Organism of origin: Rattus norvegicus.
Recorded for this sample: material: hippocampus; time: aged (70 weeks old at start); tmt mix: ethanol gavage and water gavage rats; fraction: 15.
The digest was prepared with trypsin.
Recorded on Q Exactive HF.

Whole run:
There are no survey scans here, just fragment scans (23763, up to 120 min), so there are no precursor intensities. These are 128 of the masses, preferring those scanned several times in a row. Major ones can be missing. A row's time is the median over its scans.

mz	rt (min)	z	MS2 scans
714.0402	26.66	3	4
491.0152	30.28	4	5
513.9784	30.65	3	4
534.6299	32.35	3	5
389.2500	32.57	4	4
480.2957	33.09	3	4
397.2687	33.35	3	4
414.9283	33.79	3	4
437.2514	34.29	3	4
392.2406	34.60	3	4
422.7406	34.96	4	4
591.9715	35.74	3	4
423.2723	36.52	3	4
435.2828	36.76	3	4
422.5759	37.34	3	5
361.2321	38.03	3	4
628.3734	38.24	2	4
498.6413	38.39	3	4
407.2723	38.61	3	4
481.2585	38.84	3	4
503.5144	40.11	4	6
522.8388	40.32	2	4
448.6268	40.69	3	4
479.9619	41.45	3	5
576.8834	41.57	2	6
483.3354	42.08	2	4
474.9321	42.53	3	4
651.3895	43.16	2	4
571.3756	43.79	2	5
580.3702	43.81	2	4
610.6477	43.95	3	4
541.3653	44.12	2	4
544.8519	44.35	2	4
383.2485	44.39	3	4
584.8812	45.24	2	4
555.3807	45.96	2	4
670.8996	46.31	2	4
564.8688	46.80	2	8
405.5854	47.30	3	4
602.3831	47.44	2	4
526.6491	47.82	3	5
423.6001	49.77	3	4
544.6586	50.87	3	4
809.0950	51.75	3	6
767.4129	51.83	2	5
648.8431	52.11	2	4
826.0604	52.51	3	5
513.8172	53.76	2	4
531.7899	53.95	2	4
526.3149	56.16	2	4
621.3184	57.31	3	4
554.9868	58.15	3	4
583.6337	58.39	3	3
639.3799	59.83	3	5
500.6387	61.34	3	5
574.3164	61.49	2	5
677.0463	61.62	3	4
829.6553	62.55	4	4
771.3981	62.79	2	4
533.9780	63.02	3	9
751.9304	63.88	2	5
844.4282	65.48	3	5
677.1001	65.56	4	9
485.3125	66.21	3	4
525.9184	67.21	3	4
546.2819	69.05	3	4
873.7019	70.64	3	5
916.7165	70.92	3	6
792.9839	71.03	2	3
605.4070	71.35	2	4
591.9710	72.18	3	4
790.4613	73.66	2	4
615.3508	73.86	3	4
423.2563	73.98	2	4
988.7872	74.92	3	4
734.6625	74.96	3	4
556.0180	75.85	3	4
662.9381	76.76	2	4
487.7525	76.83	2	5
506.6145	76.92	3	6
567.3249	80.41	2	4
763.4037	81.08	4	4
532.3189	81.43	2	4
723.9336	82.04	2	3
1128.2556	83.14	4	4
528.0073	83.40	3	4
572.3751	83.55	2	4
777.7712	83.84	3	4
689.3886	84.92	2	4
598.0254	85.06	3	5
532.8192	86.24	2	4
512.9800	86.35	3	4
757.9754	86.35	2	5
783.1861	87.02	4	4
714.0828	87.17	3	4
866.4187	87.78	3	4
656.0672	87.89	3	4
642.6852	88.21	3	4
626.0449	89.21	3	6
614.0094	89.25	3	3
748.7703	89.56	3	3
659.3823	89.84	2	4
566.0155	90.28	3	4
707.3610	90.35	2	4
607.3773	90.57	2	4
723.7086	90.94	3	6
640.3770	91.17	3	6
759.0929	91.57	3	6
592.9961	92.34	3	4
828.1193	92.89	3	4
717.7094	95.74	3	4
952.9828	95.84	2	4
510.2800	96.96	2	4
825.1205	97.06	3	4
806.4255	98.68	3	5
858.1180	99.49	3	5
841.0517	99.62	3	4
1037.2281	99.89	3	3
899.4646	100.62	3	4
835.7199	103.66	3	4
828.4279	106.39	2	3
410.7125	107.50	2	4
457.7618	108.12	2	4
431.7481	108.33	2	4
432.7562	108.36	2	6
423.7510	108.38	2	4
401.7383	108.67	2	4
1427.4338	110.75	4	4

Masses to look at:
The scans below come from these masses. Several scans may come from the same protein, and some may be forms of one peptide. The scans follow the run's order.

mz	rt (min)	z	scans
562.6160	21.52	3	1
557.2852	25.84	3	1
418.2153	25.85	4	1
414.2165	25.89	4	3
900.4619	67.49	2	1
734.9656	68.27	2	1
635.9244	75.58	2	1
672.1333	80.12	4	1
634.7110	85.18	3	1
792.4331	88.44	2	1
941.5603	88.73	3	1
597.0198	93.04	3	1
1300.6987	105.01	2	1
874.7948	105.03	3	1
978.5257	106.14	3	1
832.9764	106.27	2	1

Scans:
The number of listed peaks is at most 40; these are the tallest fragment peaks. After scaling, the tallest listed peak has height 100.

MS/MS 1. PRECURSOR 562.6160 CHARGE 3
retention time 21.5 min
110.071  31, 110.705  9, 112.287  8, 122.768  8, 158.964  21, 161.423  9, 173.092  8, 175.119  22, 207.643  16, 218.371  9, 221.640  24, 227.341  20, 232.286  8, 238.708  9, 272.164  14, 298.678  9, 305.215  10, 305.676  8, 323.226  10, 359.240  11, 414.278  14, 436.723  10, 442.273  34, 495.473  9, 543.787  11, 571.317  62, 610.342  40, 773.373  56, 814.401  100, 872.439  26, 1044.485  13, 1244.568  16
Peak annotations: 110.071 -> imm H; 175.119 -> y(1); 221.640 -> b(1)^2; 305.215 -> whole tag; 305.676 -> y(6)^2; 359.240 -> y(3); 414.278 -> a(1); 436.723 -> y(8)^2; 442.273 -> b(1); 571.317 -> b(2); 610.342 -> y(6); 773.373 -> y(7); 814.401 -> b(5); 872.439 -> y(8); 1044.485 -> y(10); 1244.568 -> y(12)
Rank 1: [TMTpro]-HEAGDVM[Dioxidation]GGHAIR
Certainty: fairly confident
Alternatives: n/a

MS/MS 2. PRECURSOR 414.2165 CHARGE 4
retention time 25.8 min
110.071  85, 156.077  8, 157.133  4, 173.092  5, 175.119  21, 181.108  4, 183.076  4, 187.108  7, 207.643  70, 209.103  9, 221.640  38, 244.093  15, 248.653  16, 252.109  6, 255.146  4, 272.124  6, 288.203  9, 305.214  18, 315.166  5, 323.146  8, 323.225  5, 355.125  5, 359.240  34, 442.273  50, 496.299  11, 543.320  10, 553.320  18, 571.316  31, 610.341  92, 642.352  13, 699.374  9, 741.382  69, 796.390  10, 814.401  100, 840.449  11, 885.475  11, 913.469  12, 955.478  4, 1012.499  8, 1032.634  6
Compared with scan 1, the neutral mass is about 31.99 Da lighter. Recurring here: that scan's b(1), b(1)^2, b(2), b(5), y(1), y(3) and y(6). Shifted by that mass: scan 1's y(7) to 741.382, y(8) to 840.449, y(10) to 1012.499.
Peak annotations: 110.071 -> imm H; 175.119 -> y(1); 181.108 -> HA-28 internal; 209.103 -> HA internal; 221.640 -> b(1)^2; 244.093 -> AGD internal; 248.653 -> y(4)^2; 252.109 -> GGH internal; 272.124 -> GDV internal; 288.203 -> y(2); 305.214 -> whole tag; 323.146 -> GGHA internal; 359.240 -> y(3); 442.273 -> b(1); 496.299 -> y(4); 543.320 -> a(2); 553.320 -> y(5); 571.316 -> b(2); 610.341 -> y(6); 642.352 -> b(3); 699.374 -> b(4); 741.382 -> y(7); 796.390 -> b(5)-18; 814.401 -> b(5); 840.449 -> y(8); 885.475 -> a(6); 913.469 -> b(6); 955.478 -> y(9); 1012.499 -> y(10)
Rank 1: [TMTpro]-HEAGDVMGGHAIR
Certainty: confident
Alternatives: n/a

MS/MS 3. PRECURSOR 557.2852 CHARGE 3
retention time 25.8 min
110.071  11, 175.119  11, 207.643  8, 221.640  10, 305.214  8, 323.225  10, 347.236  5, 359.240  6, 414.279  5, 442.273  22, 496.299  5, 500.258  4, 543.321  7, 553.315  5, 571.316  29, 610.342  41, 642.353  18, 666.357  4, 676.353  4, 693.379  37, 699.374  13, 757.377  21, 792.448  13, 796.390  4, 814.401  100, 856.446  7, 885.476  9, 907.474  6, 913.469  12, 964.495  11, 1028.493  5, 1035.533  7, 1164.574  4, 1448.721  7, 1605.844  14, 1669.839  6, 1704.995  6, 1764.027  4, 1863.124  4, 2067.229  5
Relative to scan 2, this peptide measures about 16.00 Da heavier. Recurring here: that scan's b(4), b(5), b(6), y(1), y(3), y(4), y(5) and y(6). Shifted by that mass: scan 2's y(7) to 757.377, y(8) to 856.446, y(10) to 1028.493.
Peak annotations: 110.071 -> imm H; 175.119 -> y(1); 221.640 -> b(1)^2; 305.214 -> whole tag; 359.240 -> y(3); 414.279 -> a(1); 442.273 -> b(1); 496.299 -> y(4); 543.321 -> a(2); 553.315 -> y(5); 571.316 -> b(2); 610.342 -> y(6); 642.353 -> b(3); 693.379 -> y(7)-64; 699.374 -> b(4); 757.377 -> y(7); 792.448 -> y(8)-64; 796.390 -> b(5)-18; 814.401 -> b(5); 856.446 -> y(8); 885.476 -> a(6); 907.474 -> y(9)-64; 913.469 -> b(6); 964.495 -> y(10)-64; 1028.493 -> y(10); 1035.533 -> y(11)-64; 1164.574 -> y(12)-64; 1669.839 -> prec
Rank 1: [TMTpro]-HEAGDVM[Oxidation]GGHAIR
Certainty: confident
Alternatives: n/a

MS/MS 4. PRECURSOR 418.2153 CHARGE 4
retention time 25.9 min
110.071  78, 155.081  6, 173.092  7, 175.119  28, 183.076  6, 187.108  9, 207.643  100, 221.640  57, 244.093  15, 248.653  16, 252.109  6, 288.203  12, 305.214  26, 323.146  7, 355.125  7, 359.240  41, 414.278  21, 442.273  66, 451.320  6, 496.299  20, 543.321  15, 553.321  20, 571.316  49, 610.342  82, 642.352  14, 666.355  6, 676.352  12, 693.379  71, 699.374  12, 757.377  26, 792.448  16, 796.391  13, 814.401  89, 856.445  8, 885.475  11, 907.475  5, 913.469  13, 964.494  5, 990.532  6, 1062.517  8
The same neutral mass as scan 3, in a different charge state and at about the same time. Shared peaks include scan 3's b(6), y(1), y(3), y(4), y(5), y(6), y(7) and y(8).
Peak annotations: 110.071 -> imm H; 175.119 -> y(1); 221.640 -> b(1)^2; 244.093 -> AGD internal; 248.653 -> y(4)^2; 252.109 -> GGH internal; 288.203 -> y(2); 305.214 -> whole tag; 323.146 -> GGHA internal; 359.240 -> y(3); 414.278 -> a(1); 442.273 -> b(1); 496.299 -> y(4); 543.321 -> a(2); 553.321 -> y(5); 571.316 -> b(2); 610.342 -> y(6); 642.352 -> b(3); 693.379 -> y(7)-64; 699.374 -> b(4); 757.377 -> y(7); 792.448 -> y(8)-64; 796.391 -> b(5)-18; 814.401 -> b(5); 856.445 -> y(8); 885.475 -> a(6); 907.475 -> y(9)-64; 913.469 -> b(6); 964.494 -> y(10)-64
Rank 1: [TMTpro]-HEAGDVM[Oxidation]GGHAIR
Certainty: confident
Alternatives: n/a

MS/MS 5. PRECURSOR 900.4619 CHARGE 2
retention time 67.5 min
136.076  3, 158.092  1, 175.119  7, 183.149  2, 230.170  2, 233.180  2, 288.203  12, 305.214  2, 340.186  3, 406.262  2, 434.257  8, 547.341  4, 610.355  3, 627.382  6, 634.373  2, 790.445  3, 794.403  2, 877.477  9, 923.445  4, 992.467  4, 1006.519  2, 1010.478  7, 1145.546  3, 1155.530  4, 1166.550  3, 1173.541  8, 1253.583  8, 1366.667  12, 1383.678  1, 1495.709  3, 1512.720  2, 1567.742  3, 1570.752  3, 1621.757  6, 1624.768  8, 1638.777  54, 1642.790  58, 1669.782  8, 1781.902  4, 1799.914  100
Peak annotations: 136.076 -> imm Y; 158.092 -> y(1)-17; 175.119 -> y(1); 288.203 -> y(2); 305.214 -> whole tag; 340.186 -> PIE internal; 406.262 -> a(1); 434.257 -> b(1); 547.341 -> b(2); 610.355 -> y(5)-17; 627.382 -> y(5); 634.373 -> b(3); 790.445 -> y(6); 794.403 -> b(4); 877.477 -> y(7); 923.445 -> b(5); 992.467 -> b(6)-18; 1006.519 -> y(8); 1010.478 -> b(6); 1145.546 -> a(7); 1155.530 -> b(7)-18; 1166.550 -> y(9); 1173.541 -> b(7); 1253.583 -> y(10); 1366.667 -> y(11); 1383.678 -> b(9); 1512.720 -> b(10); 1799.914 -> prec
Rank 1: [TMTpro]-ELSC[Carbamidomethyl]ESYPIELR
Certainty: confident
Alternatives: n/a

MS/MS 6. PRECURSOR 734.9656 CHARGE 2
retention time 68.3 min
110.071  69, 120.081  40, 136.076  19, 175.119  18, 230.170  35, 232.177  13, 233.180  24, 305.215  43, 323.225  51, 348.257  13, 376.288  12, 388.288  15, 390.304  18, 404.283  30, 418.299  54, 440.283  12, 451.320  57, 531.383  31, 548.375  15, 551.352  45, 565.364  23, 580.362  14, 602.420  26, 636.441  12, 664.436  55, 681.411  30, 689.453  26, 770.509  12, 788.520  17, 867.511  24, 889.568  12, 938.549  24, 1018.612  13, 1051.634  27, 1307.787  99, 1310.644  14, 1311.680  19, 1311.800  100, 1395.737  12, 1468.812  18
Peak annotations: 305.215 -> whole tag; 390.304 -> a(1); 418.299 -> b(1); 451.320 -> y(1); 531.383 -> b(2); 580.362 -> y(2); 602.420 -> b(3); 681.411 -> y(3); 689.453 -> b(4); 770.509 -> b(5)-18; 788.520 -> b(5); 867.511 -> y(5); 889.568 -> b(6); 938.549 -> y(6); 1018.612 -> b(7); 1051.634 -> y(7)
Rank 1: [TMTpro]-LLASVTEK[TMTpro]
Certainty: confident
Alternatives: n/a

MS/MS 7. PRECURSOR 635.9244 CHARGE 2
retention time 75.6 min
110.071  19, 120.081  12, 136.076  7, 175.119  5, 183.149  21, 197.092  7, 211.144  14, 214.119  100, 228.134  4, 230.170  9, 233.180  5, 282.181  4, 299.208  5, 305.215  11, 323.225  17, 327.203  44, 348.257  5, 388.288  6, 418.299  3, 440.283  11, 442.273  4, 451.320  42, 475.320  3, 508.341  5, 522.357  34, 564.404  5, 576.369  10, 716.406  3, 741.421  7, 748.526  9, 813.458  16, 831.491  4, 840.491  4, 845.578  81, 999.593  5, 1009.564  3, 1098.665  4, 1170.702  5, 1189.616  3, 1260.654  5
Peak annotations: 183.149 -> PI-28 internal; 197.092 -> b(2)-17; 211.144 -> PI internal; 214.119 -> b(2); 228.134 -> NI internal; 299.208 -> a(3); 305.215 -> whole tag; 327.203 -> b(3); 451.320 -> y(1); 522.357 -> y(2); 748.526 -> y(4); 845.578 -> y(5)
Rank 1: VNIVPILAK[TMTpro]
Certainty: tentative
Alternatives: VNIVPLIAK[TMTpro] (tentative)
Mass alone cannot separate the I and L versions.

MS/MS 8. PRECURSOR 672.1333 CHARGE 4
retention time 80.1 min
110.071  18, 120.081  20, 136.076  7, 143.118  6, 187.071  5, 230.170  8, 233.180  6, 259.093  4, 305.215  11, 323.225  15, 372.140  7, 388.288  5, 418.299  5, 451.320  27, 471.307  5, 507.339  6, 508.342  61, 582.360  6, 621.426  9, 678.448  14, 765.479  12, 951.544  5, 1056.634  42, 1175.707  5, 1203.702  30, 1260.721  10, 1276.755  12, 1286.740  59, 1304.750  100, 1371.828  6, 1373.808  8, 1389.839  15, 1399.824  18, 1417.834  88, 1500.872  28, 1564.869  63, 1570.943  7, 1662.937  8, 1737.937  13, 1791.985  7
Peak annotations: 120.081 -> imm F; 187.071 -> GE internal; 305.215 -> whole tag; 451.320 -> y(1); 471.307 -> b(3)^2; 508.342 -> y(2); 621.426 -> y(3); 678.448 -> y(4); 765.479 -> y(5); 951.544 -> y(7); 1056.634 -> b(4); 1175.707 -> a(5); 1203.702 -> b(5); 1276.755 -> a(6); 1286.740 -> b(6)-18; 1304.750 -> b(6); 1389.839 -> a(7); 1399.824 -> b(7)-18; 1417.834 -> b(7); 1500.872 -> b(8)-64; 1564.869 -> b(8); 1791.985 -> b(11)
Rank 1: [TMTpro]-K[TMTpro]GFDFTLM[Oxidation]VAGESGLGK[TMTpro]
Certainty: confident
Alternatives: n/a

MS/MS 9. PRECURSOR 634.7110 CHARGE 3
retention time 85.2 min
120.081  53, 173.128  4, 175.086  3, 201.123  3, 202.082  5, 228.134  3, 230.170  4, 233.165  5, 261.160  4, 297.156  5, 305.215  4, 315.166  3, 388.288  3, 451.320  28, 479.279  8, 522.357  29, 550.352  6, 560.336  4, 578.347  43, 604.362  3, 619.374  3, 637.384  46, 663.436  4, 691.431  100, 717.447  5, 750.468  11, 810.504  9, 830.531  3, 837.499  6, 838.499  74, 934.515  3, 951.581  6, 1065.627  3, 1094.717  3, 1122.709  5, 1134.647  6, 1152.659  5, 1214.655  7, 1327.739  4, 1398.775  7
Peak annotations: 120.081 -> imm F; 173.128 -> SL-28 internal; 201.123 -> SL internal; 202.082 -> NS internal; 228.134 -> LN internal; 233.165 -> LF-28 internal; 261.160 -> LF internal; 297.156 -> LNS-18 internal; 305.215 -> whole tag; 315.166 -> LNS internal; 451.320 -> y(1); 479.279 -> b(2); 522.357 -> y(2); 550.352 -> a(3); 560.336 -> b(3)-18; 578.347 -> b(3); 619.374 -> y(3)-18; 637.384 -> y(3); 663.436 -> a(4); 691.431 -> b(4); 750.468 -> y(4); 810.504 -> a(5); 837.499 -> y(5); 838.499 -> b(5); 934.515 -> y(6)-17; 951.581 -> b(6); 1065.627 -> b(7); 1134.647 -> b(8)-18; 1152.659 -> b(8)
Rank 1: [TMTpro]-SSVLFLNSLDAK[TMTpro]
Certainty: confident
Alternatives: n/a

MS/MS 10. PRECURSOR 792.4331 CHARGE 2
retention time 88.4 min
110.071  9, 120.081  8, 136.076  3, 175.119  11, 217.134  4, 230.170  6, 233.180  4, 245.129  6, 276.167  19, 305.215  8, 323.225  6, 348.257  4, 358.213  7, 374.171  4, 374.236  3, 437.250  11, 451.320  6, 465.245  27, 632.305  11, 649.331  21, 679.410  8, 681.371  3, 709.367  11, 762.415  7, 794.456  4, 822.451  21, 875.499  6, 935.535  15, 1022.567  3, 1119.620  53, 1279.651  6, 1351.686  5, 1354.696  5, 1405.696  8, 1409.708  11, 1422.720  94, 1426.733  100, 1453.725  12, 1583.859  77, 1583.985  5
Peak annotations: 120.081 -> imm F; 175.119 -> y(1); 276.167 -> y(2); 305.215 -> whole tag; 358.213 -> PFL internal; 374.171 -> PFE internal; 437.250 -> a(1); 465.245 -> b(1); 632.305 -> y(5)-17; 649.331 -> y(5); 681.371 -> a(3); 709.367 -> b(3); 762.415 -> y(6); 794.456 -> a(4); 822.451 -> b(4); 875.499 -> y(7); 935.535 -> b(5); 1022.567 -> y(8); 1119.620 -> y(9); 1583.859 -> prec
Rank 1: [TMTpro]-C[Carbamidomethyl]PFLIPFETR
Certainty: confident
Alternatives: n/a

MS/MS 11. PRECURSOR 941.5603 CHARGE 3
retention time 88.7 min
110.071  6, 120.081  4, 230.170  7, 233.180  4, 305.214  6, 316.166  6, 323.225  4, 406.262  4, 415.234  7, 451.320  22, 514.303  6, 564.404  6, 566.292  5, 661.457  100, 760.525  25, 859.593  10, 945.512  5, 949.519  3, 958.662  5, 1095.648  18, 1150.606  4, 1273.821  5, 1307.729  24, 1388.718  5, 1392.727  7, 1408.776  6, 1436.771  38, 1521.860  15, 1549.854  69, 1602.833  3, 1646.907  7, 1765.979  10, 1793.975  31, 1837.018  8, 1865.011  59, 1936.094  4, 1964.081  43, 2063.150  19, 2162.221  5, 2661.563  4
Peak annotations: 120.081 -> imm F; 305.214 -> whole tag; 316.166 -> PFA internal; 406.262 -> b(1); 415.234 -> PFAV internal; 451.320 -> y(1); 514.303 -> PFAVV internal; 564.404 -> y(2); 566.292 -> b(2); 661.457 -> y(3); 760.525 -> y(4); 859.593 -> y(5); 958.662 -> y(6); 1095.648 -> b(4); 1273.821 -> y(9); 1307.729 -> b(6); 1408.776 -> a(7); 1436.771 -> b(7); 1521.860 -> a(8); 1549.854 -> b(8); 1646.907 -> b(9); 1765.979 -> a(10); 1793.975 -> b(10); 1837.018 -> a(11); 1865.011 -> b(11); 1936.094 -> a(12); 1964.081 -> b(12); 2063.150 -> b(13); 2162.221 -> b(14)
Rank 1: [TMTpro]-TC[Carbamidomethyl]PK[TMTpro]PDELPFAVVVPLK[TMTpro]
Certainty: confident
Alternatives: n/a

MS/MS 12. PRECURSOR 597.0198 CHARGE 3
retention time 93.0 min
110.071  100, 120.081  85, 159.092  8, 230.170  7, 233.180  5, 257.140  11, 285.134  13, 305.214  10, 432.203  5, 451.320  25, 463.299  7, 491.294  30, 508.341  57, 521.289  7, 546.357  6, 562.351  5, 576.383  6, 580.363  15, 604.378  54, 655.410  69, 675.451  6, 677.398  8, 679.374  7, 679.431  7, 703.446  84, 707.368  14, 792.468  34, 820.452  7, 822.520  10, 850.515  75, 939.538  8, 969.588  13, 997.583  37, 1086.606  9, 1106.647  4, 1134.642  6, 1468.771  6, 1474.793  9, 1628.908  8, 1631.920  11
Peak annotations: 110.071 -> imm H; 120.081 -> imm F; 159.092 -> imm W; 257.140 -> FH-28 internal; 285.134 -> FH internal; 305.214 -> whole tag; 432.203 -> FFH internal; 451.320 -> y(1); 463.299 -> a(1); 491.294 -> b(1); 508.341 -> y(2); 576.383 -> a(2); 604.378 -> b(2); 655.410 -> y(3); 675.451 -> a(3); 703.446 -> b(3); 792.468 -> y(4); 822.520 -> a(4); 850.515 -> b(4); 939.538 -> y(5); 969.588 -> a(5); 997.583 -> b(5); 1086.606 -> y(6); 1106.647 -> a(6); 1134.642 -> b(6)
Rank 1: [TMTpro]-WLVFFHFGK[TMTpro]
Certainty: confident
Alternatives: n/a

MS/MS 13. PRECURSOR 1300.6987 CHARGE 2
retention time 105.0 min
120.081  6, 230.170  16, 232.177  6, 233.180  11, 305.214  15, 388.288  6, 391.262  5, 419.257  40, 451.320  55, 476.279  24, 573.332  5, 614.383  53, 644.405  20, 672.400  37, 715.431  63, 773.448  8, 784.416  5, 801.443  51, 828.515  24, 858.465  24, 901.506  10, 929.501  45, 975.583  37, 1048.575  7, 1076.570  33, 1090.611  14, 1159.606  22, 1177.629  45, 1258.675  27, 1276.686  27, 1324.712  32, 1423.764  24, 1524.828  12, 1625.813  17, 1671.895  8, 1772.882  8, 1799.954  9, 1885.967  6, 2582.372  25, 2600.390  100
Peak annotations: 120.081 -> imm F; 305.214 -> whole tag; 391.262 -> a(1); 419.257 -> b(1); 451.320 -> y(1); 476.279 -> b(2); 573.332 -> b(3); 614.383 -> y(2); 644.405 -> a(4); 672.400 -> b(4); 715.431 -> y(3); 773.448 -> a(5); 784.416 -> b(5)-17; 801.443 -> b(5); 828.515 -> y(4); 858.465 -> b(6); 901.506 -> a(7); 929.501 -> b(7); 975.583 -> y(5); 1048.575 -> a(8); 1076.570 -> b(8); 1090.611 -> y(6); 1159.606 -> b(9)-18; 1258.675 -> b(10)-18; 1276.686 -> b(10); 1324.712 -> y(8); 1423.764 -> b(11); 1524.828 -> y(10); 1625.813 -> b(13); 1671.895 -> y(11); 1772.882 -> b(14); 1799.954 -> y(13); 1885.967 -> b(15); 2600.390 -> prec
Rank 1: [TMTpro]-NGPVEGAFTVFSDFLTYK[TMTpro]
Certainty: confident
Alternatives: n/a

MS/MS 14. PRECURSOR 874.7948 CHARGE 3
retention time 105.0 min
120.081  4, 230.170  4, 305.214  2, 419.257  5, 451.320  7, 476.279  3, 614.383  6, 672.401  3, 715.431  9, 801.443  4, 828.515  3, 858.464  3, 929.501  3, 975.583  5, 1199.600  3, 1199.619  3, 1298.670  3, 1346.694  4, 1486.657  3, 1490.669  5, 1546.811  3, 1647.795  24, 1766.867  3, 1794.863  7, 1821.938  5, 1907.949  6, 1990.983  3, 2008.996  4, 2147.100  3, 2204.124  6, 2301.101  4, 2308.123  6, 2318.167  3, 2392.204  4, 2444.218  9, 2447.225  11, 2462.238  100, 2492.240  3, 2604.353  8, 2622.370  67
Compared with scan 13, the neutral mass is about 21.98 Da heavier. The peaks in common include scan 13's b(5), b(6), b(7), y(1), y(2), y(3), y(4) and y(5). Moved by the same mass: scan 13's b(13) to 1647.795, b(14) to 1794.863, b(15) to 1907.949, y(8) to 1346.694, y(10) to 1546.811.
Peak annotations: 120.081 -> imm F; 305.214 -> whole tag; 419.257 -> b(1); 451.320 -> y(1); 476.279 -> b(2); 614.383 -> y(2); 672.401 -> b(4); 715.431 -> y(3); 801.443 -> b(5); 828.515 -> y(4); 858.464 -> b(6); 929.501 -> b(7); 975.583 -> y(5); 1199.619 -> y(7); 1346.694 -> y(8); 1546.811 -> y(10); 1647.795 -> b(13); 1766.867 -> a(14); 1794.863 -> b(14); 1821.938 -> y(13); 1907.949 -> b(15); 1990.983 -> b(16)-18; 2008.996 -> b(16); 2147.100 -> y(16); 2204.124 -> y(17); 2622.370 -> prec
Rank 1: [TMTpro]-NGPVEGAFTVFSDFLTYK[TMTpro] with a sodium ion in place of a proton (+21.982 Da) (unlocalised)
Certainty: fairly confident
Alternatives: n/a

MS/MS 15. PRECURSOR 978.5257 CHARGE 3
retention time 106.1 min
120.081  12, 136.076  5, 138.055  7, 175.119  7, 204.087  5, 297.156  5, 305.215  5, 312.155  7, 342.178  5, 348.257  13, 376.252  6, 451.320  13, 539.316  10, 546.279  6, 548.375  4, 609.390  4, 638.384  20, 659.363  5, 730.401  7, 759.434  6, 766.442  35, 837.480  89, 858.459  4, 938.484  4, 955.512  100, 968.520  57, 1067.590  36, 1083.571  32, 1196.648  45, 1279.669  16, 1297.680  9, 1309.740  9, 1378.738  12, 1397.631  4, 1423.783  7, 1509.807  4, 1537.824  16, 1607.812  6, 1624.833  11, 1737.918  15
Peak annotations: 136.076 -> imm Y; 175.119 -> y(1); 297.156 -> PQA internal; 305.215 -> whole tag; 342.178 -> NNL internal; 348.257 -> a(1); 376.252 -> b(1); 539.316 -> b(2); 546.279 -> y(4); 638.384 -> b(3); 659.363 -> y(5); 730.401 -> y(6); 766.442 -> b(4); 837.480 -> b(5); 858.459 -> y(7); 938.484 -> y(8)-17; 955.512 -> y(8); 968.520 -> b(6); 1067.590 -> b(7); 1083.571 -> y(9); 1279.669 -> y(22)^2; 1297.680 -> b(9); 1309.740 -> y(11); 1378.738 -> b(10)-18; 1423.783 -> y(12); 1537.824 -> y(13); 1607.812 -> b(12)-17; 1624.833 -> b(12); 1737.918 -> b(13)
Rank 1: [TMTpro]-AYVQAMVETVNNLLQPQALNAWR
Certainty: confident
Alternatives: n/a

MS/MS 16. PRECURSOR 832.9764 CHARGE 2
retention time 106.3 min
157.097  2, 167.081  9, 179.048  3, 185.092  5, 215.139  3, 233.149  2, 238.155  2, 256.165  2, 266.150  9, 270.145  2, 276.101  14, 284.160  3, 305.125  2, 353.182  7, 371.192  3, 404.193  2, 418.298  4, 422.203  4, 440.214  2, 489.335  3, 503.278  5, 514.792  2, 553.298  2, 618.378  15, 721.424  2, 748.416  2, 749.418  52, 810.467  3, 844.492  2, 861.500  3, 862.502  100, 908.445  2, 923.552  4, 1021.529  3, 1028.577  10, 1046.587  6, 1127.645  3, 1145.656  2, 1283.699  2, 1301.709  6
Peak annotations: 157.097 -> PS-28 internal; 167.081 -> PS-18 internal; 185.092 -> PS internal; 215.139 -> y(2)-18; 233.149 -> y(2); 266.150 -> PSV-18 internal; 284.160 -> PSV internal; 371.192 -> PSVS internal; 418.298 -> b(1); 489.335 -> b(2); 618.378 -> b(3); 721.424 -> a(4); 749.418 -> b(4); 844.492 -> b(5)-18; 862.502 -> b(5); 1028.577 -> b(7)-18; 1046.587 -> b(7); 1127.645 -> b(8)-18; 1145.656 -> b(8); 1301.709 -> b(10)-18
Rank 1: [TMTpro]-LAEMLPSVSSILT
Certainty: confident
Alternatives: n/a

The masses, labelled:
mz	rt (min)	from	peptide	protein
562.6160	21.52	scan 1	[TMTpro]-HEAGDVM[Dioxidation]GGHAIR	Ctsb
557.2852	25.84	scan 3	[TMTpro]-HEAGDVM[Oxidation]GGHAIR	Ctsb
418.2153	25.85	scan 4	[TMTpro]-HEAGDVM[Oxidation]GGHAIR	Ctsb
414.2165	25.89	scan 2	[TMTpro]-HEAGDVMGGHAIR	Ctsb
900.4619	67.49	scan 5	[TMTpro]-ELSC[Carbamidomethyl]ESYPIELR	Adgrl3
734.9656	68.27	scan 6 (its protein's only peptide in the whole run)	[TMTpro]-LLASVTEK[TMTpro]	Grip2 (rests on one peptide)
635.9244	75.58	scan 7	VNIVPILAK[TMTpro] (I or L uncertain)	Septin4 (or a close relative)
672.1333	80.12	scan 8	[TMTpro]-K[TMTpro]GFDFTLM[Oxidation]VAGESGLGK[TMTpro]	Septin4 (or a close relative)
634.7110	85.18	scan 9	[TMTpro]-SSVLFLNSLDAK[TMTpro]	Dnajc10
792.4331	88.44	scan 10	[TMTpro]-C[Carbamidomethyl]PFLIPFETR	Hectd1
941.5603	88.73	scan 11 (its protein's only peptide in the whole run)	[TMTpro]-TC[Carbamidomethyl]PK[TMTpro]PDELPFAVVVPLK[TMTpro]	Apoh (rests on one peptide)
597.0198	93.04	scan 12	[TMTpro]-WLVFFHFGK[TMTpro]	Dnajc10
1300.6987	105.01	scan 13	[TMTpro]-NGPVEGAFTVFSDFLTYK[TMTpro]	Ctsb
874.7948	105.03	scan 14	[TMTpro]-NGPVEGAFTVFSDFLTYK[TMTpro] with a sodium ion in place of a proton (+21.982 Da); the site is not settled	Ctsb
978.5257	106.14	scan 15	[TMTpro]-AYVQAMVETVNNLLQPQALNAWR	Adgrl3
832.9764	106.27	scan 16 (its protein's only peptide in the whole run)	[TMTpro]-LAEMLPSVSSILT	Rabggta (rests on one peptide)

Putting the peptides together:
- Scans 1, 2, 3, 4, 13 and 14: 2 peptides of Cathepsin B (Ctsb, P00787). These scans cover residues 246-263 and 269-281 of its 339 residues.
- Scans 5 and 15: 2 peptides of Adhesion G protein-coupled receptor L3 (Adgrl3, Q9Z173). These scans cover residues 101-112 and 700-722 of its 1550 residues.
- Scans 7 and 8: 2 peptides of Septin-4 (Septin4, A0A096MJN4). These scans cover residues 122-138 and 263-271 of its 459 residues. Each could also come from a close relative.
- Scans 9 and 12: 2 peptides of DnaJ homolog subfamily C member 10 (Dnajc10, Q498R3). These scans cover residues 326-337 and 367-375 of its 793 residues.